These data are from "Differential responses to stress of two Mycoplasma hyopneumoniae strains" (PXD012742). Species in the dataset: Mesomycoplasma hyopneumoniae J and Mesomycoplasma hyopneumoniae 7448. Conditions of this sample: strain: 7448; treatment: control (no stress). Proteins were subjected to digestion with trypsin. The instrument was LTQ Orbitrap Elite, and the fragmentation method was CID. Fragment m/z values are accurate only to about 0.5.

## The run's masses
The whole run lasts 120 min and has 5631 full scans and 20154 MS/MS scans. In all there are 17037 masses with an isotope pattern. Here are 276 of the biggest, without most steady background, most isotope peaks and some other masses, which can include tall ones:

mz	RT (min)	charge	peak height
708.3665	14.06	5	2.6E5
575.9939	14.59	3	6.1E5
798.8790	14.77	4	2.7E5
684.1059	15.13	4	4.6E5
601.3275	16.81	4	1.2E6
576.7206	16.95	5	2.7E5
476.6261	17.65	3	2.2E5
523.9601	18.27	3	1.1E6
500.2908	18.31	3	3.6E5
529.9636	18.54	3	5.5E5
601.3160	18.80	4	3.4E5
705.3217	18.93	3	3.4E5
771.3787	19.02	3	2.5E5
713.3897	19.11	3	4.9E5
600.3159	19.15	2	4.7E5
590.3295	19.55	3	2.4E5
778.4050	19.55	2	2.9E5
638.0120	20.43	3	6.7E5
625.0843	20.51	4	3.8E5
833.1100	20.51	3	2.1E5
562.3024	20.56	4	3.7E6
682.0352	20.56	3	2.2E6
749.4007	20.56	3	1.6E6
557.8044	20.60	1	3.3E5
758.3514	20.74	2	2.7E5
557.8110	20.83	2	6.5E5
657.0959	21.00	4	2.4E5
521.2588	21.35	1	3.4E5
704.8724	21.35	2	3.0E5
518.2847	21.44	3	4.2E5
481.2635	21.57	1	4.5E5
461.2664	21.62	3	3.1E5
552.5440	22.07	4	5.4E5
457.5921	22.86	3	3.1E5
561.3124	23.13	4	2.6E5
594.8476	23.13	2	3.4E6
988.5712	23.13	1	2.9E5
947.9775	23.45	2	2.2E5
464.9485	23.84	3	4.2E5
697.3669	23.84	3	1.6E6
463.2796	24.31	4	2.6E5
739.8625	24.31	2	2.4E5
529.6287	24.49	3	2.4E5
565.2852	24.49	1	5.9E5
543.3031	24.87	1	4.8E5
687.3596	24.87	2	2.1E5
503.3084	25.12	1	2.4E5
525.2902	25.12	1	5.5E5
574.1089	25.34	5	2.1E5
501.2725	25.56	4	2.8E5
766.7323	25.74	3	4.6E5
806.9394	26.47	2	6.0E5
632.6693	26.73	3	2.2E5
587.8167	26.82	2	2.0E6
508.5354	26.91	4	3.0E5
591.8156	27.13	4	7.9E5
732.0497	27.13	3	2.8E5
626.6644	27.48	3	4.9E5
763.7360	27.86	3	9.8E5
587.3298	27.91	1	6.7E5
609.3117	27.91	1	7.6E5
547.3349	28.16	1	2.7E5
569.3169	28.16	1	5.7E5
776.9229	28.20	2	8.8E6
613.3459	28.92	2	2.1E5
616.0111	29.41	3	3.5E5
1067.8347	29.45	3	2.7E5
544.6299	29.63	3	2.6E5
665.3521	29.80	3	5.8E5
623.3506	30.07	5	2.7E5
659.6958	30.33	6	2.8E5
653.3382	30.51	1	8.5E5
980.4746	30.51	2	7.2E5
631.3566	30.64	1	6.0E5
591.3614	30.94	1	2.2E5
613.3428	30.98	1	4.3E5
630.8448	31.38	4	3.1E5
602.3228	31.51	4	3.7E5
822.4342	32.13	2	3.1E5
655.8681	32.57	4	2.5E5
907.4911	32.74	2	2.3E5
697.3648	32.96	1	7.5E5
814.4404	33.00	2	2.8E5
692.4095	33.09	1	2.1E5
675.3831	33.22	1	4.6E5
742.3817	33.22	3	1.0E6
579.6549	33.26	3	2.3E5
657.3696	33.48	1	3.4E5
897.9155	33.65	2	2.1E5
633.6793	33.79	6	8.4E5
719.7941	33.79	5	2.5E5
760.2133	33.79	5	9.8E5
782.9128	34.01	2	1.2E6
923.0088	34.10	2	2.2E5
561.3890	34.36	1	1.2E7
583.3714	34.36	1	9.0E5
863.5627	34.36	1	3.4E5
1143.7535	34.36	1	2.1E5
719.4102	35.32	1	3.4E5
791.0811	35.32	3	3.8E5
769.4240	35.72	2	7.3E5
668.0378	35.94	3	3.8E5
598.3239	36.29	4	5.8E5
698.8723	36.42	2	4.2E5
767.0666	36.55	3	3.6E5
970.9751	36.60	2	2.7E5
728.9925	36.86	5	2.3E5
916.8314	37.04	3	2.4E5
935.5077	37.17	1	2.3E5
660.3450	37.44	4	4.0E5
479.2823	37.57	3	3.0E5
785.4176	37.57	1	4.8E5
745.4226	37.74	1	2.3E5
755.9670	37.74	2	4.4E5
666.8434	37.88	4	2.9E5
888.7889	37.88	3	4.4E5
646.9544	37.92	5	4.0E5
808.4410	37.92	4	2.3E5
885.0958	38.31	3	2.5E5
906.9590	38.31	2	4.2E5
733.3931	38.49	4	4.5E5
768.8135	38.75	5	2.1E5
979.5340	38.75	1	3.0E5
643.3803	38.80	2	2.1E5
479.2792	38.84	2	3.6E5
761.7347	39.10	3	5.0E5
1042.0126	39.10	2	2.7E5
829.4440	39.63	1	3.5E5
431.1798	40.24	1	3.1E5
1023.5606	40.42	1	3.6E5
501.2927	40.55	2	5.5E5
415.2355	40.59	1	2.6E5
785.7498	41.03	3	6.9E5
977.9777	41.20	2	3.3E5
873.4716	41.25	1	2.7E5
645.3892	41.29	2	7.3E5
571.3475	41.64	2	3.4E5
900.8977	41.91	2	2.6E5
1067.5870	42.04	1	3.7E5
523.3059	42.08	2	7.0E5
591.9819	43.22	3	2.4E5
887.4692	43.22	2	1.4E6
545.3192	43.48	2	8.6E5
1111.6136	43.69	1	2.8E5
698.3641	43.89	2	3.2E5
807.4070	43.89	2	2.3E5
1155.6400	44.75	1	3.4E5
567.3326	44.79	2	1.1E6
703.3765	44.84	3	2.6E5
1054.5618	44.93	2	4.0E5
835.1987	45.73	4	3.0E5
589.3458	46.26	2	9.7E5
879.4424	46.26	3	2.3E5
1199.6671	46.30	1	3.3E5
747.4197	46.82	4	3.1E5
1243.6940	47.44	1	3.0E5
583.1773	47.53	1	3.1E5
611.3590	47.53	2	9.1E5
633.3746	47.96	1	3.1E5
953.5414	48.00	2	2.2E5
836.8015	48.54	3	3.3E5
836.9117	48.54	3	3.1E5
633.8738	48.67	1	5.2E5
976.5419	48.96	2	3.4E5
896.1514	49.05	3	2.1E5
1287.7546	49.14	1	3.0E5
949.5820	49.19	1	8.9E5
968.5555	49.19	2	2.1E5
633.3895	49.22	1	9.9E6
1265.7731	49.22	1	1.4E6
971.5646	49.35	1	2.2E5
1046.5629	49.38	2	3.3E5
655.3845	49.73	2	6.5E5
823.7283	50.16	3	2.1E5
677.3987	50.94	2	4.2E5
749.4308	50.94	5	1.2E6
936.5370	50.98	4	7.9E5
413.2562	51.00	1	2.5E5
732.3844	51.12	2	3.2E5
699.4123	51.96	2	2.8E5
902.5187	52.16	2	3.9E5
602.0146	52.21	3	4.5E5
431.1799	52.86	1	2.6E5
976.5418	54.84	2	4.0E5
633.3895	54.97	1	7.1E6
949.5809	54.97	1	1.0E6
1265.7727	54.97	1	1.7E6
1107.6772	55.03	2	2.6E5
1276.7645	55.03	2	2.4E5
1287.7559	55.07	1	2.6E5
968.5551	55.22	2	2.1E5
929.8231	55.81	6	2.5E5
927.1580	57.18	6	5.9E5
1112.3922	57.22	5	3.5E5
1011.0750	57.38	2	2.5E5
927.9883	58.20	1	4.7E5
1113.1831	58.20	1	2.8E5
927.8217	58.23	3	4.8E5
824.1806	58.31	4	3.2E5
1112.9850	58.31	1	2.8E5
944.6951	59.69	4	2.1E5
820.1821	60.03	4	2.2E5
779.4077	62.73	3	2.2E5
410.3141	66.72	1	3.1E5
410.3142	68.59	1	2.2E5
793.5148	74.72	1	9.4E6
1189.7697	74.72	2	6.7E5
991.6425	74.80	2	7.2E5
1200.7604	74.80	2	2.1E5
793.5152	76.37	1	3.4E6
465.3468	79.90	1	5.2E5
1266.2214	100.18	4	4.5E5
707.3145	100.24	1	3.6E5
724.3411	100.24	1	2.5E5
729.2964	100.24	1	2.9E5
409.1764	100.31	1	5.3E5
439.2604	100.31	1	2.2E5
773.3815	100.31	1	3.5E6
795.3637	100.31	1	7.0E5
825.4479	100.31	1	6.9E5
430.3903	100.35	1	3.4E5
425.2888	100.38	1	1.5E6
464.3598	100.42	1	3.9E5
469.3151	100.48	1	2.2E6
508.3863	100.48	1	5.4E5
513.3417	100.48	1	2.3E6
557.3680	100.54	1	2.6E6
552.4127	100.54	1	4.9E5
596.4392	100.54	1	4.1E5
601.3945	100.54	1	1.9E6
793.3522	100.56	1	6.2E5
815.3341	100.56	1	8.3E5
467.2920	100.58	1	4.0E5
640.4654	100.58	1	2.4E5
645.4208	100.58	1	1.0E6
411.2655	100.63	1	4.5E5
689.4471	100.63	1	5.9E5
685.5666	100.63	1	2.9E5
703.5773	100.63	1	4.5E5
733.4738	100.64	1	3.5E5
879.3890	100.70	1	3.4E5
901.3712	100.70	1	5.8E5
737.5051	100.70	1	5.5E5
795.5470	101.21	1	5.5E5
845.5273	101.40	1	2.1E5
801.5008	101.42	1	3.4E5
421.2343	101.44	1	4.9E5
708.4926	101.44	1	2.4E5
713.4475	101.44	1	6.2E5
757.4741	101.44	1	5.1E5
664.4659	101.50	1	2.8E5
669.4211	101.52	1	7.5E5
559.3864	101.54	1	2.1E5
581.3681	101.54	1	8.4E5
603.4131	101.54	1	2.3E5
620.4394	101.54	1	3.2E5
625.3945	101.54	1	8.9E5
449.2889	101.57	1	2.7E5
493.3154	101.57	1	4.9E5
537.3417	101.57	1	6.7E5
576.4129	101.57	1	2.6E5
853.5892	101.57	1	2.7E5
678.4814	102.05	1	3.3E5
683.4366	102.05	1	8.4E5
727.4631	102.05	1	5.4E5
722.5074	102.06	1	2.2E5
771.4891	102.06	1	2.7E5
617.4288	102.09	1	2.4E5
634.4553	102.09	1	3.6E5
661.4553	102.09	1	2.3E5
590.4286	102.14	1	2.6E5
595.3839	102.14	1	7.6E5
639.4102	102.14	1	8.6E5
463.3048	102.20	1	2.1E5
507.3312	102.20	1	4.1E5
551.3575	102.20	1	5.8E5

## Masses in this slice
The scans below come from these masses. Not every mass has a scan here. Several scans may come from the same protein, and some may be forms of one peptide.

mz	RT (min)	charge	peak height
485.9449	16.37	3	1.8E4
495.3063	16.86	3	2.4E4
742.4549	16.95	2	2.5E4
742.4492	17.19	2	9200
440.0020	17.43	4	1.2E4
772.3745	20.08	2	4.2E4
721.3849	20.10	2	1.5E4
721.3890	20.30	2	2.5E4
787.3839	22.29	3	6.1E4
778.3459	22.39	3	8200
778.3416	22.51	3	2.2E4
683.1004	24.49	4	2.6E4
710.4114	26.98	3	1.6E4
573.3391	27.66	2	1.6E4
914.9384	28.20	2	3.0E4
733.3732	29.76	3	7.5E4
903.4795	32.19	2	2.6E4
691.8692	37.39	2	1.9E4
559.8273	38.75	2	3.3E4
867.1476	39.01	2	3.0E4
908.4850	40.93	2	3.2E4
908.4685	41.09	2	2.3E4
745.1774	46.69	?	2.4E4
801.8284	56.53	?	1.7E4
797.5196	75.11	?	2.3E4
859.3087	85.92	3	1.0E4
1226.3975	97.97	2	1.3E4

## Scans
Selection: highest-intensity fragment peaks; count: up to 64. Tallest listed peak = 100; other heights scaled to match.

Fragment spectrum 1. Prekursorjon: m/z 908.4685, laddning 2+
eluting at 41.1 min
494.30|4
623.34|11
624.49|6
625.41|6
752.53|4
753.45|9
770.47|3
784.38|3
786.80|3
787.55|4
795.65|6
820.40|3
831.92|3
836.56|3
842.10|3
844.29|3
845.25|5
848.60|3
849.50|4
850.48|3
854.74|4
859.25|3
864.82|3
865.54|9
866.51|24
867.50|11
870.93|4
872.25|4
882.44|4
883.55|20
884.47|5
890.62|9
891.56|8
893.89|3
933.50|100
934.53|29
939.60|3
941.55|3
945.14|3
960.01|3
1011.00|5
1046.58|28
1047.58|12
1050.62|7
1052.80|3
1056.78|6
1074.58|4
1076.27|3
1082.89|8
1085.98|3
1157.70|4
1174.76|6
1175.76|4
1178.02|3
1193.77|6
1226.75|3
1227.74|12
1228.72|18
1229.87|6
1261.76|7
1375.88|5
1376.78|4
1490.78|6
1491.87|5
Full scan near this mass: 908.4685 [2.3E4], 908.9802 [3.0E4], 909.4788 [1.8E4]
Proposed peptide: LLVDNSQLPNVEEFAK (confidence 0.90)
From: Uncharacterized protein (MHP7448_0373, Q4A7Z5)
Interpreted peaks:
y4 494.30
y5 623.34
b7-H2O 752.53
b7-NH3 753.45
b7 770.47
y7 836.56
b8-H2O 865.54
b8-NH3 866.51
b8-NH3 M+1 867.50
b8 883.55
b8 M+1 884.47
y8 933.50
y8 M+1 934.53
y9 1046.58
y9 M+1 1047.58
y10-NH3 1157.70
y10 1174.76
b11 1193.77
y11 1261.76
y12 1375.88
y12 M+1 1376.78
y13 1490.78
y13 M+1 1491.87

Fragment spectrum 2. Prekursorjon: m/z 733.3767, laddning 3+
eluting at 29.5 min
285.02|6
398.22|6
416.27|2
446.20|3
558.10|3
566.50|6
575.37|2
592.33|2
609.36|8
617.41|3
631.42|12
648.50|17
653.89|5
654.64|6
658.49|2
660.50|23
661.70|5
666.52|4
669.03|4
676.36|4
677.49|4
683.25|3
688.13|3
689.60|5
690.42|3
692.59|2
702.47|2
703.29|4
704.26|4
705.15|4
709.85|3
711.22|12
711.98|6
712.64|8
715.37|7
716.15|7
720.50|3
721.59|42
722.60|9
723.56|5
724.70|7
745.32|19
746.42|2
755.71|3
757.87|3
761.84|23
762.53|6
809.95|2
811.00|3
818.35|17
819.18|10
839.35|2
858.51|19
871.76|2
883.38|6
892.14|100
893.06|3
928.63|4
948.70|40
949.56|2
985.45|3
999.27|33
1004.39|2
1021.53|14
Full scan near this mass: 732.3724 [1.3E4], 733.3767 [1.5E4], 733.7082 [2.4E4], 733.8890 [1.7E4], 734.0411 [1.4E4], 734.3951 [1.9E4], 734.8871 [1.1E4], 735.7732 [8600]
Proposed peptide: NSTIFLTDSPDEAYQKIQK (confidence 0.90)
From: Tryptophan--tRNA ligase (trpS, Q4A7D6)
Interpreted peaks:
b4-H2O 398.22
b4 416.27
a6 648.50
y11²⁺ 653.89
y17-H2O³⁺ or b12²⁺ 660.50
b6 676.36
y12²⁺ 711.22
y13²⁺ 761.84
y14²⁺ 818.35
y15²⁺ 892.14
y16²⁺ 948.70
y17²⁺ 999.27

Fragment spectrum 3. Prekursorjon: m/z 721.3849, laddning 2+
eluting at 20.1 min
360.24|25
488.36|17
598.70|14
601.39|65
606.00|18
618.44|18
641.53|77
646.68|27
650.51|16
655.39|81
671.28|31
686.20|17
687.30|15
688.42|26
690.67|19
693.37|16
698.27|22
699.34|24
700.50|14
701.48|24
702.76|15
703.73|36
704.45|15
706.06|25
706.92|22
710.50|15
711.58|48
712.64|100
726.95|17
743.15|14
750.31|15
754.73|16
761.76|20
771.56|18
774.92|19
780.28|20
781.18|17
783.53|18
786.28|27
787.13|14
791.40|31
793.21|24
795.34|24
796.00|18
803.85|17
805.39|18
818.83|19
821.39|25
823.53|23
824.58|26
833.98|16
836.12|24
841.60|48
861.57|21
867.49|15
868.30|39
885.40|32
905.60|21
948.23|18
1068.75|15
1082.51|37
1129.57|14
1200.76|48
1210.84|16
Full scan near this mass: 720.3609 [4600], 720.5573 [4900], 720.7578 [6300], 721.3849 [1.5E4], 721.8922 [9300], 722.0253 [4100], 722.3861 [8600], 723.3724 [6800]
Proposed peptide: LQADENGILQKVN (confidence 0.99)
From: Periplasmic sugar-binding protein (rbsB, Q4A8D1)
Interpreted peaks:
y3 360.24
y4 488.36
y5 601.39
b12²⁺ 655.39
b6 671.28
precursor-H2O²⁺ 712.64
y7 771.56
y8 885.40
b10 1082.51
y10 1129.57
y11 1200.76

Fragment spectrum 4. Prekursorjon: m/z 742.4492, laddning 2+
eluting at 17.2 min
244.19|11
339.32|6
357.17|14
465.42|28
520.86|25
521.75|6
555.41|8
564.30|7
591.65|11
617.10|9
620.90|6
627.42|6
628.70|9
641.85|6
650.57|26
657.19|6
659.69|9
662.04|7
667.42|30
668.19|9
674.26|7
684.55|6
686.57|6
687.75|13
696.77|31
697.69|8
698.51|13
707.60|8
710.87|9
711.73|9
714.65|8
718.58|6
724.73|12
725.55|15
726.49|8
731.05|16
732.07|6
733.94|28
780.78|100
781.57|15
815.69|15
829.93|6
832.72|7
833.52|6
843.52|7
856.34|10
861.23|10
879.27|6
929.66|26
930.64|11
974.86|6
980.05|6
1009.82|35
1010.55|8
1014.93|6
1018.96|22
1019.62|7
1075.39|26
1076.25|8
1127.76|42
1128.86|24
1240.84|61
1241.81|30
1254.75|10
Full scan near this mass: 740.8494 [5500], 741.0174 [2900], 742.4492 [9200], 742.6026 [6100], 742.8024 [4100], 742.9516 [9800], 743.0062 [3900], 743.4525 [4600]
Proposed peptide: KVEPTPPPPAIIPK (confidence 0.99)
From: Immunoglobulin-blocking virulence protein (MHP7448_0612, Q4A7B4)
Interpreted peaks:
y2 244.19
b3 or y3 357.17
y9²⁺ 465.42
b5 555.41
y7-NH3 718.58
y8 832.72
y9 929.66
y9 M+1 930.64
y11 1127.76
y11 M+1 1128.86
b12 1240.84
b12 M+1 1241.81

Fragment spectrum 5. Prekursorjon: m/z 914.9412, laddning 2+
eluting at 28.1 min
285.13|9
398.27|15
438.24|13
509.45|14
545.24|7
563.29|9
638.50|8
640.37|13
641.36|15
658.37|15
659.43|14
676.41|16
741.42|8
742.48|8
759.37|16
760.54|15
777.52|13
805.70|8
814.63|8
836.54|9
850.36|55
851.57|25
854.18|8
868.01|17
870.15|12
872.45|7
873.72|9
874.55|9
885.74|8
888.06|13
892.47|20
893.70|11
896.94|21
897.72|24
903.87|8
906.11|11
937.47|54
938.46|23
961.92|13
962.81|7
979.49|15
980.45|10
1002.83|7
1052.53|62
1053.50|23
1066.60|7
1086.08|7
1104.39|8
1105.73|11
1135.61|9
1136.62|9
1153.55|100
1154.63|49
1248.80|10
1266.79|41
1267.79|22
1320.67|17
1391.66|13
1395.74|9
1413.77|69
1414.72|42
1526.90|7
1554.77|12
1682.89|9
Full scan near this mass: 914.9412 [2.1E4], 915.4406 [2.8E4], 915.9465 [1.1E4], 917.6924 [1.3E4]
Proposed peptide: NSTIFLTDSPDEAYQK (confidence 0.99)
From: Tryptophan--tRNA ligase (trpS, Q4A7D6)
Interpreted peaks:
b3-H2O 285.13
b4-H2O 398.27
y3 438.24
y4 509.45
b5-H2O 545.24
b5 563.29
y5 638.50
b6-H2O 658.37
b6 676.41
b7-H2O 759.37
b7 777.52
y14-H2O²⁺ 805.70
y14²⁺ 814.63
y7 850.36
b8 892.47
precursor-H2O²⁺ 906.11
y8 937.47
y8 M+1 938.46
b9 979.49
b9 M+1 980.45
y9 1052.53
y9 M+1 1053.50
y10-H2O 1135.61
y10 1153.55
y10 M+1 1154.63
y11 1266.79
y11 M+1 1267.79
b12 1320.67
b13 1391.66
y12-H2O 1395.74
y12 1413.77
y12 M+1 1414.72
y13 1526.90
b14 1554.77
b15 1682.89

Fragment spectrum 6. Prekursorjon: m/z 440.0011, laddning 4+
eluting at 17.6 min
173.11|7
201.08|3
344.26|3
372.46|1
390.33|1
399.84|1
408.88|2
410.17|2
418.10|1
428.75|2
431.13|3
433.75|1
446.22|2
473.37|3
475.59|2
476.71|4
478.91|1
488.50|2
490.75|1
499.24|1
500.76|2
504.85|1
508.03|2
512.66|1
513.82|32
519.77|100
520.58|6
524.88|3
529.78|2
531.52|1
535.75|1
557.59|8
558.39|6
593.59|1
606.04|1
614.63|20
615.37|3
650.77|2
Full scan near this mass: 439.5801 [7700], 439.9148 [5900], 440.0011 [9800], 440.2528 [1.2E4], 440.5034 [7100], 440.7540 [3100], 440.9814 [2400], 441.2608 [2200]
Proposed peptide: SLEKIQLEEIKPSSR (confidence 0.99)
From: ABC transporter ATP-binding protein (MHP7448_0210, Q4A8F5)
Interpreted peaks:
a2 173.11
b2 201.08
y6²⁺ 344.26
y8²⁺ 473.37
y12³⁺ 476.71
y13-H2O³⁺ 513.82
y13³⁺ 519.77
y9²⁺ 529.78

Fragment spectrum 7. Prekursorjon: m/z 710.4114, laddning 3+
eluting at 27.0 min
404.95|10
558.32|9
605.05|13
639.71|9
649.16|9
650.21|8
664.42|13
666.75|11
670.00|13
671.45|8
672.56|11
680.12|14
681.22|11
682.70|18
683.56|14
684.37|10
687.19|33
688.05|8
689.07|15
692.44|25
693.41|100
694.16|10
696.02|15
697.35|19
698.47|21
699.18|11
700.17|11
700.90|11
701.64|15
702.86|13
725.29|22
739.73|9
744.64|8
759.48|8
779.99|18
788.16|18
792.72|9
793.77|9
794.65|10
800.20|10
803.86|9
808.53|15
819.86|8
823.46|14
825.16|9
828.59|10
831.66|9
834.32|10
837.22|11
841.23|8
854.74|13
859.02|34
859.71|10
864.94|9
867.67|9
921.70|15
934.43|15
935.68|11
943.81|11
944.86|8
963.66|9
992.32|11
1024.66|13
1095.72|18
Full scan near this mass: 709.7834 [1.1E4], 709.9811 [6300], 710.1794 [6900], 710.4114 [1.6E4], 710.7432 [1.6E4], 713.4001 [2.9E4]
Proposed peptide: KLNQAGIPVIATDHLLNSPK (confidence 0.99)
From: Periplasmic sugar-binding protein (rbsB, Q4A8D1)
Interpreted peaks:
y11²⁺ 605.05
y6 671.45
y14²⁺ 759.48
y15²⁺ 788.16
y7 808.53
b9 921.70
b18²⁺ 943.81
b19²⁺ or y19-H2O²⁺ 992.32
y9 1024.66
y10 1095.72

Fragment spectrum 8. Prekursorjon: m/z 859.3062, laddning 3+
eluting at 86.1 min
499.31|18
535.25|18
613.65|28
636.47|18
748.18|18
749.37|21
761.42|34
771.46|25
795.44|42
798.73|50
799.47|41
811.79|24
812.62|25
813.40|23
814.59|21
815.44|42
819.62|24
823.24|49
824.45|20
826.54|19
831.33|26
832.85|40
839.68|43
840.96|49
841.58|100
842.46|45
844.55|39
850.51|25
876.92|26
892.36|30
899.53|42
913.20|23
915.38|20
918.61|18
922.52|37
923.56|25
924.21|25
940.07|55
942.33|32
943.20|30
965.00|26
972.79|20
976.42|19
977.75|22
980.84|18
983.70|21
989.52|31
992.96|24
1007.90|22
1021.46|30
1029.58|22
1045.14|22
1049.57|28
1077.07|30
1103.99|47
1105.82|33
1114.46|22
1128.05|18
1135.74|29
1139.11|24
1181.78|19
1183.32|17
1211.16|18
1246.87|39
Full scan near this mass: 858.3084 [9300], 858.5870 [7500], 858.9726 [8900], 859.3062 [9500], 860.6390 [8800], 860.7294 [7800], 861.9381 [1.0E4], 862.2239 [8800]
Proposed peptide: no confident match

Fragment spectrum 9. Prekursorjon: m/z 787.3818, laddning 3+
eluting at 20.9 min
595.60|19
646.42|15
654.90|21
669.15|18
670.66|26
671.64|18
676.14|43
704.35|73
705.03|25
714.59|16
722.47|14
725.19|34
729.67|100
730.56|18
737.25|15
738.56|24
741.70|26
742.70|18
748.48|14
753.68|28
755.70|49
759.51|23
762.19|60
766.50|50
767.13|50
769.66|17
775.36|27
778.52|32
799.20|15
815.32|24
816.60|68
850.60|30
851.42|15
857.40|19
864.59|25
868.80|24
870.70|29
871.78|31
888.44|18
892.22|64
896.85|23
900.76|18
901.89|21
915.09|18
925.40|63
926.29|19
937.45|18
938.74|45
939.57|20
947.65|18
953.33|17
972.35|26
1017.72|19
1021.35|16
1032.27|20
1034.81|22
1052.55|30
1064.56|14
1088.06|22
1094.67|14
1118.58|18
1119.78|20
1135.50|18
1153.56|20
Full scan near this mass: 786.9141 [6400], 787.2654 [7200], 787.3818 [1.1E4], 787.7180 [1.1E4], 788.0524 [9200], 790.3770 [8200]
Compared with scan 5, the neutral mass is about 531.26 Da heavier. Shared peaks include that scan's y7, y8, y9 and y10. Moved by the same mass: scan 5's b5 to 1094.67 (b10 here).
Proposed peptide: STQSKNSTIFLTDSPDEAYQK (confidence 0.99)
From: Tryptophan--tRNA ligase (trpS, Q4A7D6)
Interpreted peaks:
b6 646.42
y19³⁺ 725.19
y6 753.68
y7 850.60
y7 M+1 851.42
y16²⁺ 915.09
y8 937.45
b9 947.65
y9 1052.55
b10 1094.67
y10 1153.56

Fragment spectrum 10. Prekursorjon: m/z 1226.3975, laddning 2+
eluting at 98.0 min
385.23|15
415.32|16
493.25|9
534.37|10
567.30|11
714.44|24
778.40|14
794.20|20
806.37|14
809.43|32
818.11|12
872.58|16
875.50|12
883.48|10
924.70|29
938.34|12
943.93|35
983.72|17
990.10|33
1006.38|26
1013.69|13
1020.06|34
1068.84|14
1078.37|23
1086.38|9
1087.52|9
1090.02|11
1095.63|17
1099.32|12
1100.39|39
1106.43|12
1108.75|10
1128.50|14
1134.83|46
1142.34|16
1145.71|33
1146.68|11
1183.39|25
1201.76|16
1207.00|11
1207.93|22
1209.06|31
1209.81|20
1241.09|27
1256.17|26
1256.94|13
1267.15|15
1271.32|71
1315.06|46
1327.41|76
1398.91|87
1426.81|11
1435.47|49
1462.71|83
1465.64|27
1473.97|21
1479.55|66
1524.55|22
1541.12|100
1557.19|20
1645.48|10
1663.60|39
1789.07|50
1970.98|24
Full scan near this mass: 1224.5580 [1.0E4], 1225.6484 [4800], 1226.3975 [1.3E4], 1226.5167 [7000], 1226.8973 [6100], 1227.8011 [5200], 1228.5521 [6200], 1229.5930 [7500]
Proposed peptide: unidentified

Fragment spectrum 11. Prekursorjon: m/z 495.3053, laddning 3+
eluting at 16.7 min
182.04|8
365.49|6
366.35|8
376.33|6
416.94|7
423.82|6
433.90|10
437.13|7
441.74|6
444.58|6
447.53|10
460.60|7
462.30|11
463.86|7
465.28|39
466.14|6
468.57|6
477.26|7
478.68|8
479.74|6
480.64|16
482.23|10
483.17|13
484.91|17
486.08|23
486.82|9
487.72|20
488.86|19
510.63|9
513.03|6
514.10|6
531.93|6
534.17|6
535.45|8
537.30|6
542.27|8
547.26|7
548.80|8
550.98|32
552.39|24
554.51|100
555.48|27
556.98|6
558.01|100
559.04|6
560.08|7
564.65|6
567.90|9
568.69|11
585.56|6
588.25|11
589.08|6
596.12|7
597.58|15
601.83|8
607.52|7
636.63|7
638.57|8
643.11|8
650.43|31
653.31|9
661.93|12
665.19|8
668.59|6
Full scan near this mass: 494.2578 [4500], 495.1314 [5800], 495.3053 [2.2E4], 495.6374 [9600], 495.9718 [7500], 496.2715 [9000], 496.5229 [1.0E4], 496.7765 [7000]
Proposed peptide: KVEPTPPPPAIIPK (confidence 0.80)
From: Immunoglobulin-blocking virulence protein (MHP7448_0612, Q4A7B4), if the peptide is right
Interpreted peaks:
b7-H2O²⁺ 366.35
y8²⁺ 416.94
y9²⁺ 465.28
y6 638.57

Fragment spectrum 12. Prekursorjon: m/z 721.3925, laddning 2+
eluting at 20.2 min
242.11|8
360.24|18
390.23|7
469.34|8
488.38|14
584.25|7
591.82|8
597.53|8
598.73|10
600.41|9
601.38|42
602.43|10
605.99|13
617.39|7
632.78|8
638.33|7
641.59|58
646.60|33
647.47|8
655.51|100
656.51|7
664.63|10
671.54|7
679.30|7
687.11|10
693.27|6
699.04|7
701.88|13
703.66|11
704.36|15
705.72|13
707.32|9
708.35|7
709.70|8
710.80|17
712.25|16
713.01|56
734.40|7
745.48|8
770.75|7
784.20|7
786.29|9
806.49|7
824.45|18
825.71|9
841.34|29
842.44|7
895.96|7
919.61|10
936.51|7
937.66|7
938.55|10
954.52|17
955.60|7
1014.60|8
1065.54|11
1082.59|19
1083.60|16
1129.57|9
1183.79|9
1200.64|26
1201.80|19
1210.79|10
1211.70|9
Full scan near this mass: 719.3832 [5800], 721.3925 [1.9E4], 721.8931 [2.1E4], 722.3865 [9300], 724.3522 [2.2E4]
Same precursor as scan 3 and at about the same time. Recurring here: that scan's b10, b12²⁺, y3, y4, y5, y10 and y11.
Proposed peptide: LQADENGILQKVN (confidence 0.99)
From: Periplasmic sugar-binding protein (rbsB, Q4A8D1)
Interpreted peaks:
b2 242.11
y3 360.24
y4 488.38
y5 601.38
y5 M+1 602.43
b11²⁺ 605.99
b12-H2O²⁺ 646.60
b12²⁺ 655.51
precursor-H2O²⁺ 712.25
b8-NH3 824.45
b8 841.34
b8 M+1 842.44
b9-H2O 936.51
b9 954.52
b9 M+1 955.60
y9 1014.60
b10-NH3 1065.54
b10 1082.59
b10 M+1 1083.60
y10 1129.57
y11 1200.64
y11 M+1 1201.80
b11 1210.79
b11 M+1 1211.70

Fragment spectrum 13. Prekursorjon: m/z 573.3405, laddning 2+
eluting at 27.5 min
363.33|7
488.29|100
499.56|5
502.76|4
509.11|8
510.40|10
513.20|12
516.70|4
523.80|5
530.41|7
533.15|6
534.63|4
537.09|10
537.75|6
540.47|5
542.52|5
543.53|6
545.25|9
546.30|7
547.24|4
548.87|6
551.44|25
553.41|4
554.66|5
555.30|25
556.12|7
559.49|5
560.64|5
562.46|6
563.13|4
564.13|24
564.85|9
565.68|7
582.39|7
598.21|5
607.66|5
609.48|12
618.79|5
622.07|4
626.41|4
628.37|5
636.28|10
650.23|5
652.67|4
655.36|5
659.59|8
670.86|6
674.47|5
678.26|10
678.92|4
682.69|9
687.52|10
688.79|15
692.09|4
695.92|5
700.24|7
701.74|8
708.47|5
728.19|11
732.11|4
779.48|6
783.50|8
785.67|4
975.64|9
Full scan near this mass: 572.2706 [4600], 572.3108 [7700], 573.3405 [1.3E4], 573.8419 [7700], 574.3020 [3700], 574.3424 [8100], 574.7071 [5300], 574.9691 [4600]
Proposed peptide: VAPVAVVFSTR (confidence 0.99)
From: Periplasmic sugar-binding protein (rbsB, Q4A8D1)
Interpreted peaks:
y3 363.33
y9²⁺ 488.29
y4 510.40
y5 609.48
b7 636.28
y6 708.47
y7 779.48
b8 783.50
y9 975.64

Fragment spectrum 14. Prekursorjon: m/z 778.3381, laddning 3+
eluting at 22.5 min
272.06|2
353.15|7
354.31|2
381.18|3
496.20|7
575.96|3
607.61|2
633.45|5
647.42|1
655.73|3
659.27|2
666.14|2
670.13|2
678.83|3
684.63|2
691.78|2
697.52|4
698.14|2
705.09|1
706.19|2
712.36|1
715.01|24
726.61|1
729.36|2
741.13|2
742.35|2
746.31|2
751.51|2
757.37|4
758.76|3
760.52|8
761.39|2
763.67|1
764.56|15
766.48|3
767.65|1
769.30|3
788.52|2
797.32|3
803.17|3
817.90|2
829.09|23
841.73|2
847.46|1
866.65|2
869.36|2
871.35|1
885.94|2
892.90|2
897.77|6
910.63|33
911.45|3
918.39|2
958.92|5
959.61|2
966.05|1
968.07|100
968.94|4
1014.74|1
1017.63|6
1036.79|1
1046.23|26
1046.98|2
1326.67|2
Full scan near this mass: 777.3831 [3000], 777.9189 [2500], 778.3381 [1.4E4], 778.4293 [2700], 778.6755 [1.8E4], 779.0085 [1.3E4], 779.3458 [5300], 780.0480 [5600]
Proposed peptide: ELGVDYEVYDSENDSDKEAR (confidence 0.99)
From: Periplasmic sugar-binding protein (rbsB, Q4A8D1)
Interpreted peaks:
y6²⁺ 353.15
b4-H2O 381.18
b5-H2O 496.20
y10²⁺ 575.96
y11²⁺ 633.45
y17³⁺ 678.83
y12²⁺ 715.01
b13²⁺ 757.37
y13²⁺ 764.56
y14²⁺ 829.09
y15²⁺ 910.63
y16-H2O²⁺ 958.92
y16²⁺ 968.07
y17²⁺ 1017.63
y18²⁺ 1046.23

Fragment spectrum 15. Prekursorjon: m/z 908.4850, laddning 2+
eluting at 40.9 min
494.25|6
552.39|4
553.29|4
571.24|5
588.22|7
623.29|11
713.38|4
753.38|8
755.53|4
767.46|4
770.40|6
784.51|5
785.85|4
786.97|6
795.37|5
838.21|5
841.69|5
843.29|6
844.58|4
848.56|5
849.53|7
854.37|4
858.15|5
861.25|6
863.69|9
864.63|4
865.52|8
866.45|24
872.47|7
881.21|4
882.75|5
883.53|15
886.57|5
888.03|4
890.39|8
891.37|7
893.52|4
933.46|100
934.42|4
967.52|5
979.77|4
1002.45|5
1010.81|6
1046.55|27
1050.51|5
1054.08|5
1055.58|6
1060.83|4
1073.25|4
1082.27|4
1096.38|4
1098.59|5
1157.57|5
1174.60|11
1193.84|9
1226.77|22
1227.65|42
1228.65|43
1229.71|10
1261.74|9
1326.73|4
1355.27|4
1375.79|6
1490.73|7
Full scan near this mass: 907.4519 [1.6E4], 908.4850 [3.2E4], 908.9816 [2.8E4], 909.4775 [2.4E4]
Same precursor as scan 1 and at about the same time. Recurring here: that scan's y4, y5, y8, y9, y10, y11, y12 and y13.
Proposed peptide: LLVDNSQLPNVEEFAK (confidence 0.99)
From: Uncharacterized protein (MHP7448_0373, Q4A7Z5)
Interpreted peaks:
y4 494.25
y5 623.29
b7-NH3 753.38
b7 770.40
y14²⁺ 795.37
b8-H2O 865.52
b8-NH3 866.45
b8 883.53
y8 933.46
y8 M+1 934.42
y9 1046.55
y10-NH3 1157.57
y10 1174.60
b11 1193.84
y11 1261.74
y12 1375.79
y13 1490.73

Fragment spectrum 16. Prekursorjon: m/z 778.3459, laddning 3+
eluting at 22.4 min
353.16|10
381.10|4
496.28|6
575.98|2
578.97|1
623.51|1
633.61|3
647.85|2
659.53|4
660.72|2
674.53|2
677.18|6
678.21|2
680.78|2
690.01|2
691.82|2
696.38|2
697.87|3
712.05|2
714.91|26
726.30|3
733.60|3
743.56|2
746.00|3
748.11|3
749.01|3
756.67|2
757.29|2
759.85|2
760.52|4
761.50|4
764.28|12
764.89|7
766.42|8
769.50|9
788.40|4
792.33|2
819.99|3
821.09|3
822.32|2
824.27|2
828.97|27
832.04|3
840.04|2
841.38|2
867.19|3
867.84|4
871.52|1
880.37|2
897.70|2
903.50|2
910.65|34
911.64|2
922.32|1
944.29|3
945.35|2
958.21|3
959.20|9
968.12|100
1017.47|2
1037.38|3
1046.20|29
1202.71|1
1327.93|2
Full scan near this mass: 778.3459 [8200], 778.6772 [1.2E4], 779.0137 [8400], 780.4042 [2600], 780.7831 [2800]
The same precursor as scan 14 and at about the same time. The peaks in common include scan 14's y6²⁺, y10²⁺, y12²⁺, y13²⁺, y14²⁺, y15²⁺, y16²⁺ and y18²⁺.
Proposed peptide: ELGVDYEVYDSENDSDKEAR (confidence 0.99)
From: Periplasmic sugar-binding protein (rbsB, Q4A8D1)
Interpreted peaks:
y6²⁺ 353.16
b5-H2O 496.28
y10²⁺ 575.98
b6 677.18
b6 M+1 678.21
y12²⁺ 714.91
b13²⁺ 757.29
y13²⁺ 764.28
b7-H2O 788.40
y14²⁺ 828.97
y15²⁺ 910.65
y16-H2O²⁺ or y16-NH3²⁺ 959.20
y16²⁺ 968.12
y18²⁺ 1046.20

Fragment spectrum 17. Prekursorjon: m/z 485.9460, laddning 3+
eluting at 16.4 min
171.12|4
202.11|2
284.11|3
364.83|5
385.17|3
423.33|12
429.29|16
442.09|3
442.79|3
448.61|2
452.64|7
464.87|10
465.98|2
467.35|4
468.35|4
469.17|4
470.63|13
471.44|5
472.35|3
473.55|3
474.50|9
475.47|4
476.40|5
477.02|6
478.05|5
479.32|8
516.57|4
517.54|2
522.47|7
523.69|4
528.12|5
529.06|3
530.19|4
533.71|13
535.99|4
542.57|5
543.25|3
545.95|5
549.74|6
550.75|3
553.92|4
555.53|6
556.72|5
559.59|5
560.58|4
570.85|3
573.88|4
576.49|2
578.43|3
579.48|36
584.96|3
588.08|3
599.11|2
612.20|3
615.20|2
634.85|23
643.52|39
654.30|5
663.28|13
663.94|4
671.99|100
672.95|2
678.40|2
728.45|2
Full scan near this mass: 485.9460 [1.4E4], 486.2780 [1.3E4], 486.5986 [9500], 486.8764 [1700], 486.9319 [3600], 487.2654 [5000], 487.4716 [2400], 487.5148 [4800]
Proposed peptide: LGQNDAELVKQIK (confidence 0.99)
From: Uncharacterized protein (MHP7448_0373, Q4A7Z5)
Interpreted peaks:
b2 171.12
y7²⁺ 429.29
y8²⁺ 464.87
b9²⁺ 470.63
y10²⁺ 579.48
y11-NH3²⁺ or y11-H2O²⁺ 634.85
y11²⁺ 643.52
y12-H2O²⁺ or y12-NH3²⁺ 663.28
y12²⁺ 671.99

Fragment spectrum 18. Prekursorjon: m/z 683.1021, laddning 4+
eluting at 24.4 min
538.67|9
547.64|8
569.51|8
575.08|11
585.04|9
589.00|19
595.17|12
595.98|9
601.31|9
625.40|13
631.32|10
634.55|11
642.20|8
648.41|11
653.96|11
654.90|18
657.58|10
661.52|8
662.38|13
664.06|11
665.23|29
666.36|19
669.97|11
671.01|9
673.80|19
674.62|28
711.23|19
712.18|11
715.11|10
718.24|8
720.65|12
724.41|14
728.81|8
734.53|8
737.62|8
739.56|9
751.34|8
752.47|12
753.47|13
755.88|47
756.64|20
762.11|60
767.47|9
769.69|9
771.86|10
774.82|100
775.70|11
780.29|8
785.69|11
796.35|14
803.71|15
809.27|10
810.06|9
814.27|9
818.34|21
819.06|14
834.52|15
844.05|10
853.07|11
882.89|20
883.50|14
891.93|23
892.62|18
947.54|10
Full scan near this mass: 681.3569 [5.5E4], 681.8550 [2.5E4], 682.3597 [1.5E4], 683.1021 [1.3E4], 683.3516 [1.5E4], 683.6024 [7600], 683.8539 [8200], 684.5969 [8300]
Compared with scan 2, this peptide measures about 531.27 Da heavier. The peaks in common include that scan's y13²⁺ and y15²⁺. Shifted by that mass: that scan's b4 to 947.54 (b9 here).
Proposed peptide: STQSKNSTIFLTDSPDEAYQKIQK (confidence 0.90)
From: Tryptophan--tRNA ligase (trpS, Q4A7D6)
Interpreted peaks:
b10²⁺ 547.64
b12²⁺ 654.90
b14²⁺ 755.88
y13²⁺ 762.11
b8 834.52
y15²⁺ 891.93
b9 947.54

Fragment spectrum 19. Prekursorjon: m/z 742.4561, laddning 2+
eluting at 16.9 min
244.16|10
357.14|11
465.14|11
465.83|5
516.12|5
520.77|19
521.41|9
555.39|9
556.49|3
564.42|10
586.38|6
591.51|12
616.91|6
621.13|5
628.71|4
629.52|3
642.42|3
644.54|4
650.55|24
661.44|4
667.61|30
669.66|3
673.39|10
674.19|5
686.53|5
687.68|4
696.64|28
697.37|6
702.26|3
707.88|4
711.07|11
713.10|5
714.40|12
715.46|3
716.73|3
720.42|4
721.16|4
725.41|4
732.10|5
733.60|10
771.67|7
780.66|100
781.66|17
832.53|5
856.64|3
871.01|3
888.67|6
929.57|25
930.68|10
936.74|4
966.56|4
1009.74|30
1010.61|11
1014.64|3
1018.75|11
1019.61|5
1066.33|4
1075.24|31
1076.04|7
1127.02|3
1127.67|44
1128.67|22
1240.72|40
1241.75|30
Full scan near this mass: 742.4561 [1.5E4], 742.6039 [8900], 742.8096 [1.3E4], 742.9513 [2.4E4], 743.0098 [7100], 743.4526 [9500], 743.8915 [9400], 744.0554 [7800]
The same precursor as scan 4 and at about the same time. The peaks in common include scan 4's b5, b12, y2, y8, y9 and y11.
Proposed peptide: KVEPTPPPPAIIPK (confidence 0.99)
From: Immunoglobulin-blocking virulence protein (MHP7448_0612, Q4A7B4)
Interpreted peaks:
y2 244.16
b3 or y3 357.14
b5 555.39
b5 M+1 556.49
y11²⁺ or b11²⁺ 564.42
precursor-H2O²⁺ 733.60
y8 832.53
y9 929.57
y9 M+1 930.68
b10 1014.64
y11 1127.67
y11 M+1 1128.67
b12 1240.72
b12 M+1 1241.75

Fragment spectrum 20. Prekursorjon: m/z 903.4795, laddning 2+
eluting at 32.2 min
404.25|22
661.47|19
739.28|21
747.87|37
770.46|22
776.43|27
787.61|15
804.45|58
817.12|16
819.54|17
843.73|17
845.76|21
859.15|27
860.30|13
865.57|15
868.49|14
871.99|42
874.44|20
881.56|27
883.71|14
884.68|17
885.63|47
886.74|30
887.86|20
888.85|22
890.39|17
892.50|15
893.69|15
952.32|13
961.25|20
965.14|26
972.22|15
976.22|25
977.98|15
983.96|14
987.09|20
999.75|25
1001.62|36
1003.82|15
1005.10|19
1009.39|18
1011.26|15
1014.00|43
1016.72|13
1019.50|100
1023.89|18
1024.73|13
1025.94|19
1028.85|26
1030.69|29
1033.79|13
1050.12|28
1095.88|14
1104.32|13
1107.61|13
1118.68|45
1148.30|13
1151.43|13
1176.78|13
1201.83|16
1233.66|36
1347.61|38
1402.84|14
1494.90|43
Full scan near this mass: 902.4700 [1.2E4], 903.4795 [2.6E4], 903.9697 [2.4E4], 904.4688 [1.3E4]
Proposed peptide: VVIFNDVNEDSGISAVK (confidence 0.99)
From: Periplasmic sugar-binding protein (rbsB, Q4A8D1)
Interpreted peaks:
y4 404.25
y7 661.47
y14²⁺ 747.87
b7-NH3 770.46
y8 776.43
b7 787.61
y15²⁺ 804.45
y10 1019.50
b9 1030.69
y11 1118.68
y12 1233.66
y13 1347.61
b13 1402.84
y14 1494.90

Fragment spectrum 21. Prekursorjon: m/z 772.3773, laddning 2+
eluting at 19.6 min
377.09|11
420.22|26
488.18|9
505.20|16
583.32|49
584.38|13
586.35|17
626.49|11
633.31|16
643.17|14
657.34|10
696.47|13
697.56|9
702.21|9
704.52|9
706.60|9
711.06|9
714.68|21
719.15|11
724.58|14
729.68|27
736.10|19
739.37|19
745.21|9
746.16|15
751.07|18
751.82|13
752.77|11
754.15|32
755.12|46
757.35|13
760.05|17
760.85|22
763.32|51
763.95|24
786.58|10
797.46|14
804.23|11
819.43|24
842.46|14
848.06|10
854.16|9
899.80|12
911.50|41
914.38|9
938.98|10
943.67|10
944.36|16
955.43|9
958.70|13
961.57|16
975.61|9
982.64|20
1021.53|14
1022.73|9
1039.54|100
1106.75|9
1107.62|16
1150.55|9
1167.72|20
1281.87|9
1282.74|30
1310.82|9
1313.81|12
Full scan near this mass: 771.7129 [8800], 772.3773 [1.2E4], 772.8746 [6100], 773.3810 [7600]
Proposed peptide: FNDQGANTLYSVSK (confidence 0.99)
From: Phosphopentomutase (deoB, Q4A8K4)
Interpreted peaks:
b3 377.09
y4 420.22
b4-NH3 488.18
b4 505.20
y5 583.32
y5 M+1 584.38
b6 633.31
y6 696.47
precursor-H2O²⁺ 763.32
y7 797.46
y8 911.50
b9 961.57
y9 982.64
y10-H2O 1021.53
y10-H2O M+1 1022.73
y10 1039.54
y11-NH3 1150.55
y11 1167.72
y12 1282.74

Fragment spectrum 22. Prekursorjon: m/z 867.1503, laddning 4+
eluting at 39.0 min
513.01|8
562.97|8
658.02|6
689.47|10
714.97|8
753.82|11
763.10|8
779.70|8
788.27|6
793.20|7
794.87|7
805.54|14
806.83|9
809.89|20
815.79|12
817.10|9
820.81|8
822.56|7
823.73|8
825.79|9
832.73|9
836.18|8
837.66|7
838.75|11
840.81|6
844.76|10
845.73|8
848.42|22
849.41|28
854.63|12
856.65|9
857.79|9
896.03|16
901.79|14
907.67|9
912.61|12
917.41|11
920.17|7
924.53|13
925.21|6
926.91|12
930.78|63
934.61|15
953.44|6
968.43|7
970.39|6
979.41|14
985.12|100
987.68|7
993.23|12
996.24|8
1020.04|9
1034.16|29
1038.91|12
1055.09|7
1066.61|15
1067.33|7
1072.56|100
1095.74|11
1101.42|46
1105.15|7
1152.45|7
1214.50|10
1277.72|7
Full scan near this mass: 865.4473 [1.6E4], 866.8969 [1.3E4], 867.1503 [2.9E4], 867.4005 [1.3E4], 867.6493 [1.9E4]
Proposed peptide: YSDFYSQFPQLDKDKNPDDQVEQGYYFK isolated at M+1 (confidence 0.75) or YSDFYSQFPQ[Deamidated]LDKDKNPDDQVEQGYYFK (confidence 0.05)
The 1 Da shift has two readings: isotope or deamidation.
From: Periplasmic sugar-binding protein (rbsB, Q4A8D1), if the peptide is right
Interpreted peaks for the first candidate:
y6 805.54
b21³⁺ 844.76
y22³⁺ 901.79
y23³⁺ 930.78
y7 934.61
y24³⁺ 985.12
y16²⁺ 987.68
y25³⁺ 1034.16
y26³⁺ 1072.56
y27³⁺ or y18²⁺ 1101.42
y20²⁺ 1214.50

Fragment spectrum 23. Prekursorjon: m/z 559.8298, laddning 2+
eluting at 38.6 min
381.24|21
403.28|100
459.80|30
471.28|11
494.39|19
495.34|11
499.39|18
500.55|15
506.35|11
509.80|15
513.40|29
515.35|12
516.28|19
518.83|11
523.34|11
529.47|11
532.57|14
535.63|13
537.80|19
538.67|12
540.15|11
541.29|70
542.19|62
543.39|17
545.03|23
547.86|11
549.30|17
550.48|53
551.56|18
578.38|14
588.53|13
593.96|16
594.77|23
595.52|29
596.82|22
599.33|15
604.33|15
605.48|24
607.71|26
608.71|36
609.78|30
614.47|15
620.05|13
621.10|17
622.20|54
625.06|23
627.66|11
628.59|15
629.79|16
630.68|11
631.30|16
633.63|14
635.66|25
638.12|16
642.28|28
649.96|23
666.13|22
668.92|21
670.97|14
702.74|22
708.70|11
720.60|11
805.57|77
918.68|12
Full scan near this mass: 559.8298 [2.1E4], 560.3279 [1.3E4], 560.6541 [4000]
Proposed peptide: EALPLTIFSK (confidence 0.99)
From: Phosphopentomutase (deoB, Q4A8K4)
Interpreted peaks:
y3 381.24
y7²⁺ 403.28
y8²⁺ 459.80
y4 494.39
b5-H2O 506.35
precursor-H2O²⁺ 550.48
y5 595.52
y7 805.57
y8 918.68

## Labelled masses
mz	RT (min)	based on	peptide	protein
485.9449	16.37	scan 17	LGQNDAELVKQIK	Uncharacterized protein (Q4A7Z5)
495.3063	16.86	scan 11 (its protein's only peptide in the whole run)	KVEPTPPPPAIIPK (uncertain)	Immunoglobulin-blocking virulence protein (Q4A7B4), if the peptide is right (rests on one peptide)
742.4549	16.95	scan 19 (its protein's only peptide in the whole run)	KVEPTPPPPAIIPK	Immunoglobulin-blocking virulence protein (Q4A7B4) (rests on one peptide)
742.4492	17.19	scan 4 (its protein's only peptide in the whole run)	KVEPTPPPPAIIPK	Immunoglobulin-blocking virulence protein (Q4A7B4) (rests on one peptide)
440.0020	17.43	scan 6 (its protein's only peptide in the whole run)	SLEKIQLEEIKPSSR	ABC transporter ATP-binding protein (Q4A8F5) (rests on one peptide)
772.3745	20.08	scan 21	FNDQGANTLYSVSK	deoB
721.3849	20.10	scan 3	LQADENGILQKVN	rbsB
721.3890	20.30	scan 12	LQADENGILQKVN	rbsB
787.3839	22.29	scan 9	STQSKNSTIFLTDSPDEAYQK	trpS
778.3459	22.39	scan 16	ELGVDYEVYDSENDSDKEAR	rbsB
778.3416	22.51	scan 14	ELGVDYEVYDSENDSDKEAR	rbsB
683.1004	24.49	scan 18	STQSKNSTIFLTDSPDEAYQKIQK	trpS
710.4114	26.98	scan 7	KLNQAGIPVIATDHLLNSPK	rbsB
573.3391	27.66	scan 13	VAPVAVVFSTR	rbsB
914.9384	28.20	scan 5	NSTIFLTDSPDEAYQK	trpS
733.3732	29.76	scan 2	NSTIFLTDSPDEAYQKIQK	trpS
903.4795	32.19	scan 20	VVIFNDVNEDSGISAVK	rbsB
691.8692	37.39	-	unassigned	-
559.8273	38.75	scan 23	EALPLTIFSK	deoB
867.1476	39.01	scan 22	YSDFYSQFPQLDKDKNPDDQVEQGYYFK isolated at M+1 (uncertain)	rbsB, if the peptide is right
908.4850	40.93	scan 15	LLVDNSQLPNVEEFAK	Uncharacterized protein (Q4A7Z5)
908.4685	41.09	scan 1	LLVDNSQLPNVEEFAK	Uncharacterized protein (Q4A7Z5)
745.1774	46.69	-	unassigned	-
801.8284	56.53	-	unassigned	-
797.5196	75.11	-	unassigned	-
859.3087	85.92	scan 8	unassigned	-
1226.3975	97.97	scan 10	unassigned	-

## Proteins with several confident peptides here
- Scans 1, 15 and 17: 2 peptides of Uncharacterized protein (MHP7448_0373, Q4A7Z5). These scans cover residues 465-477 and 535-550 of its 981 residues.
- Scans 2, 5, 9 and 18: 4 peptides of Tryptophan--tRNA ligase (trpS, Q4A7D6). These scans cover residues 202-225 of its 327 residues.
- Scans 3, 7, 12, 13, 14, 16 and 20: 5 peptides of Periplasmic sugar-binding protein (rbsB, Q4A8D1). These scans cover residues 39-49, 67-86, 98-134 and 389-401 of its 401 residues. Scan 22 may belong here too.
- Scans 21 and 23: 2 peptides of Phosphopentomutase (deoB, Q4A8K4). These scans cover residues 28-41 and 346-355 of its 398 residues.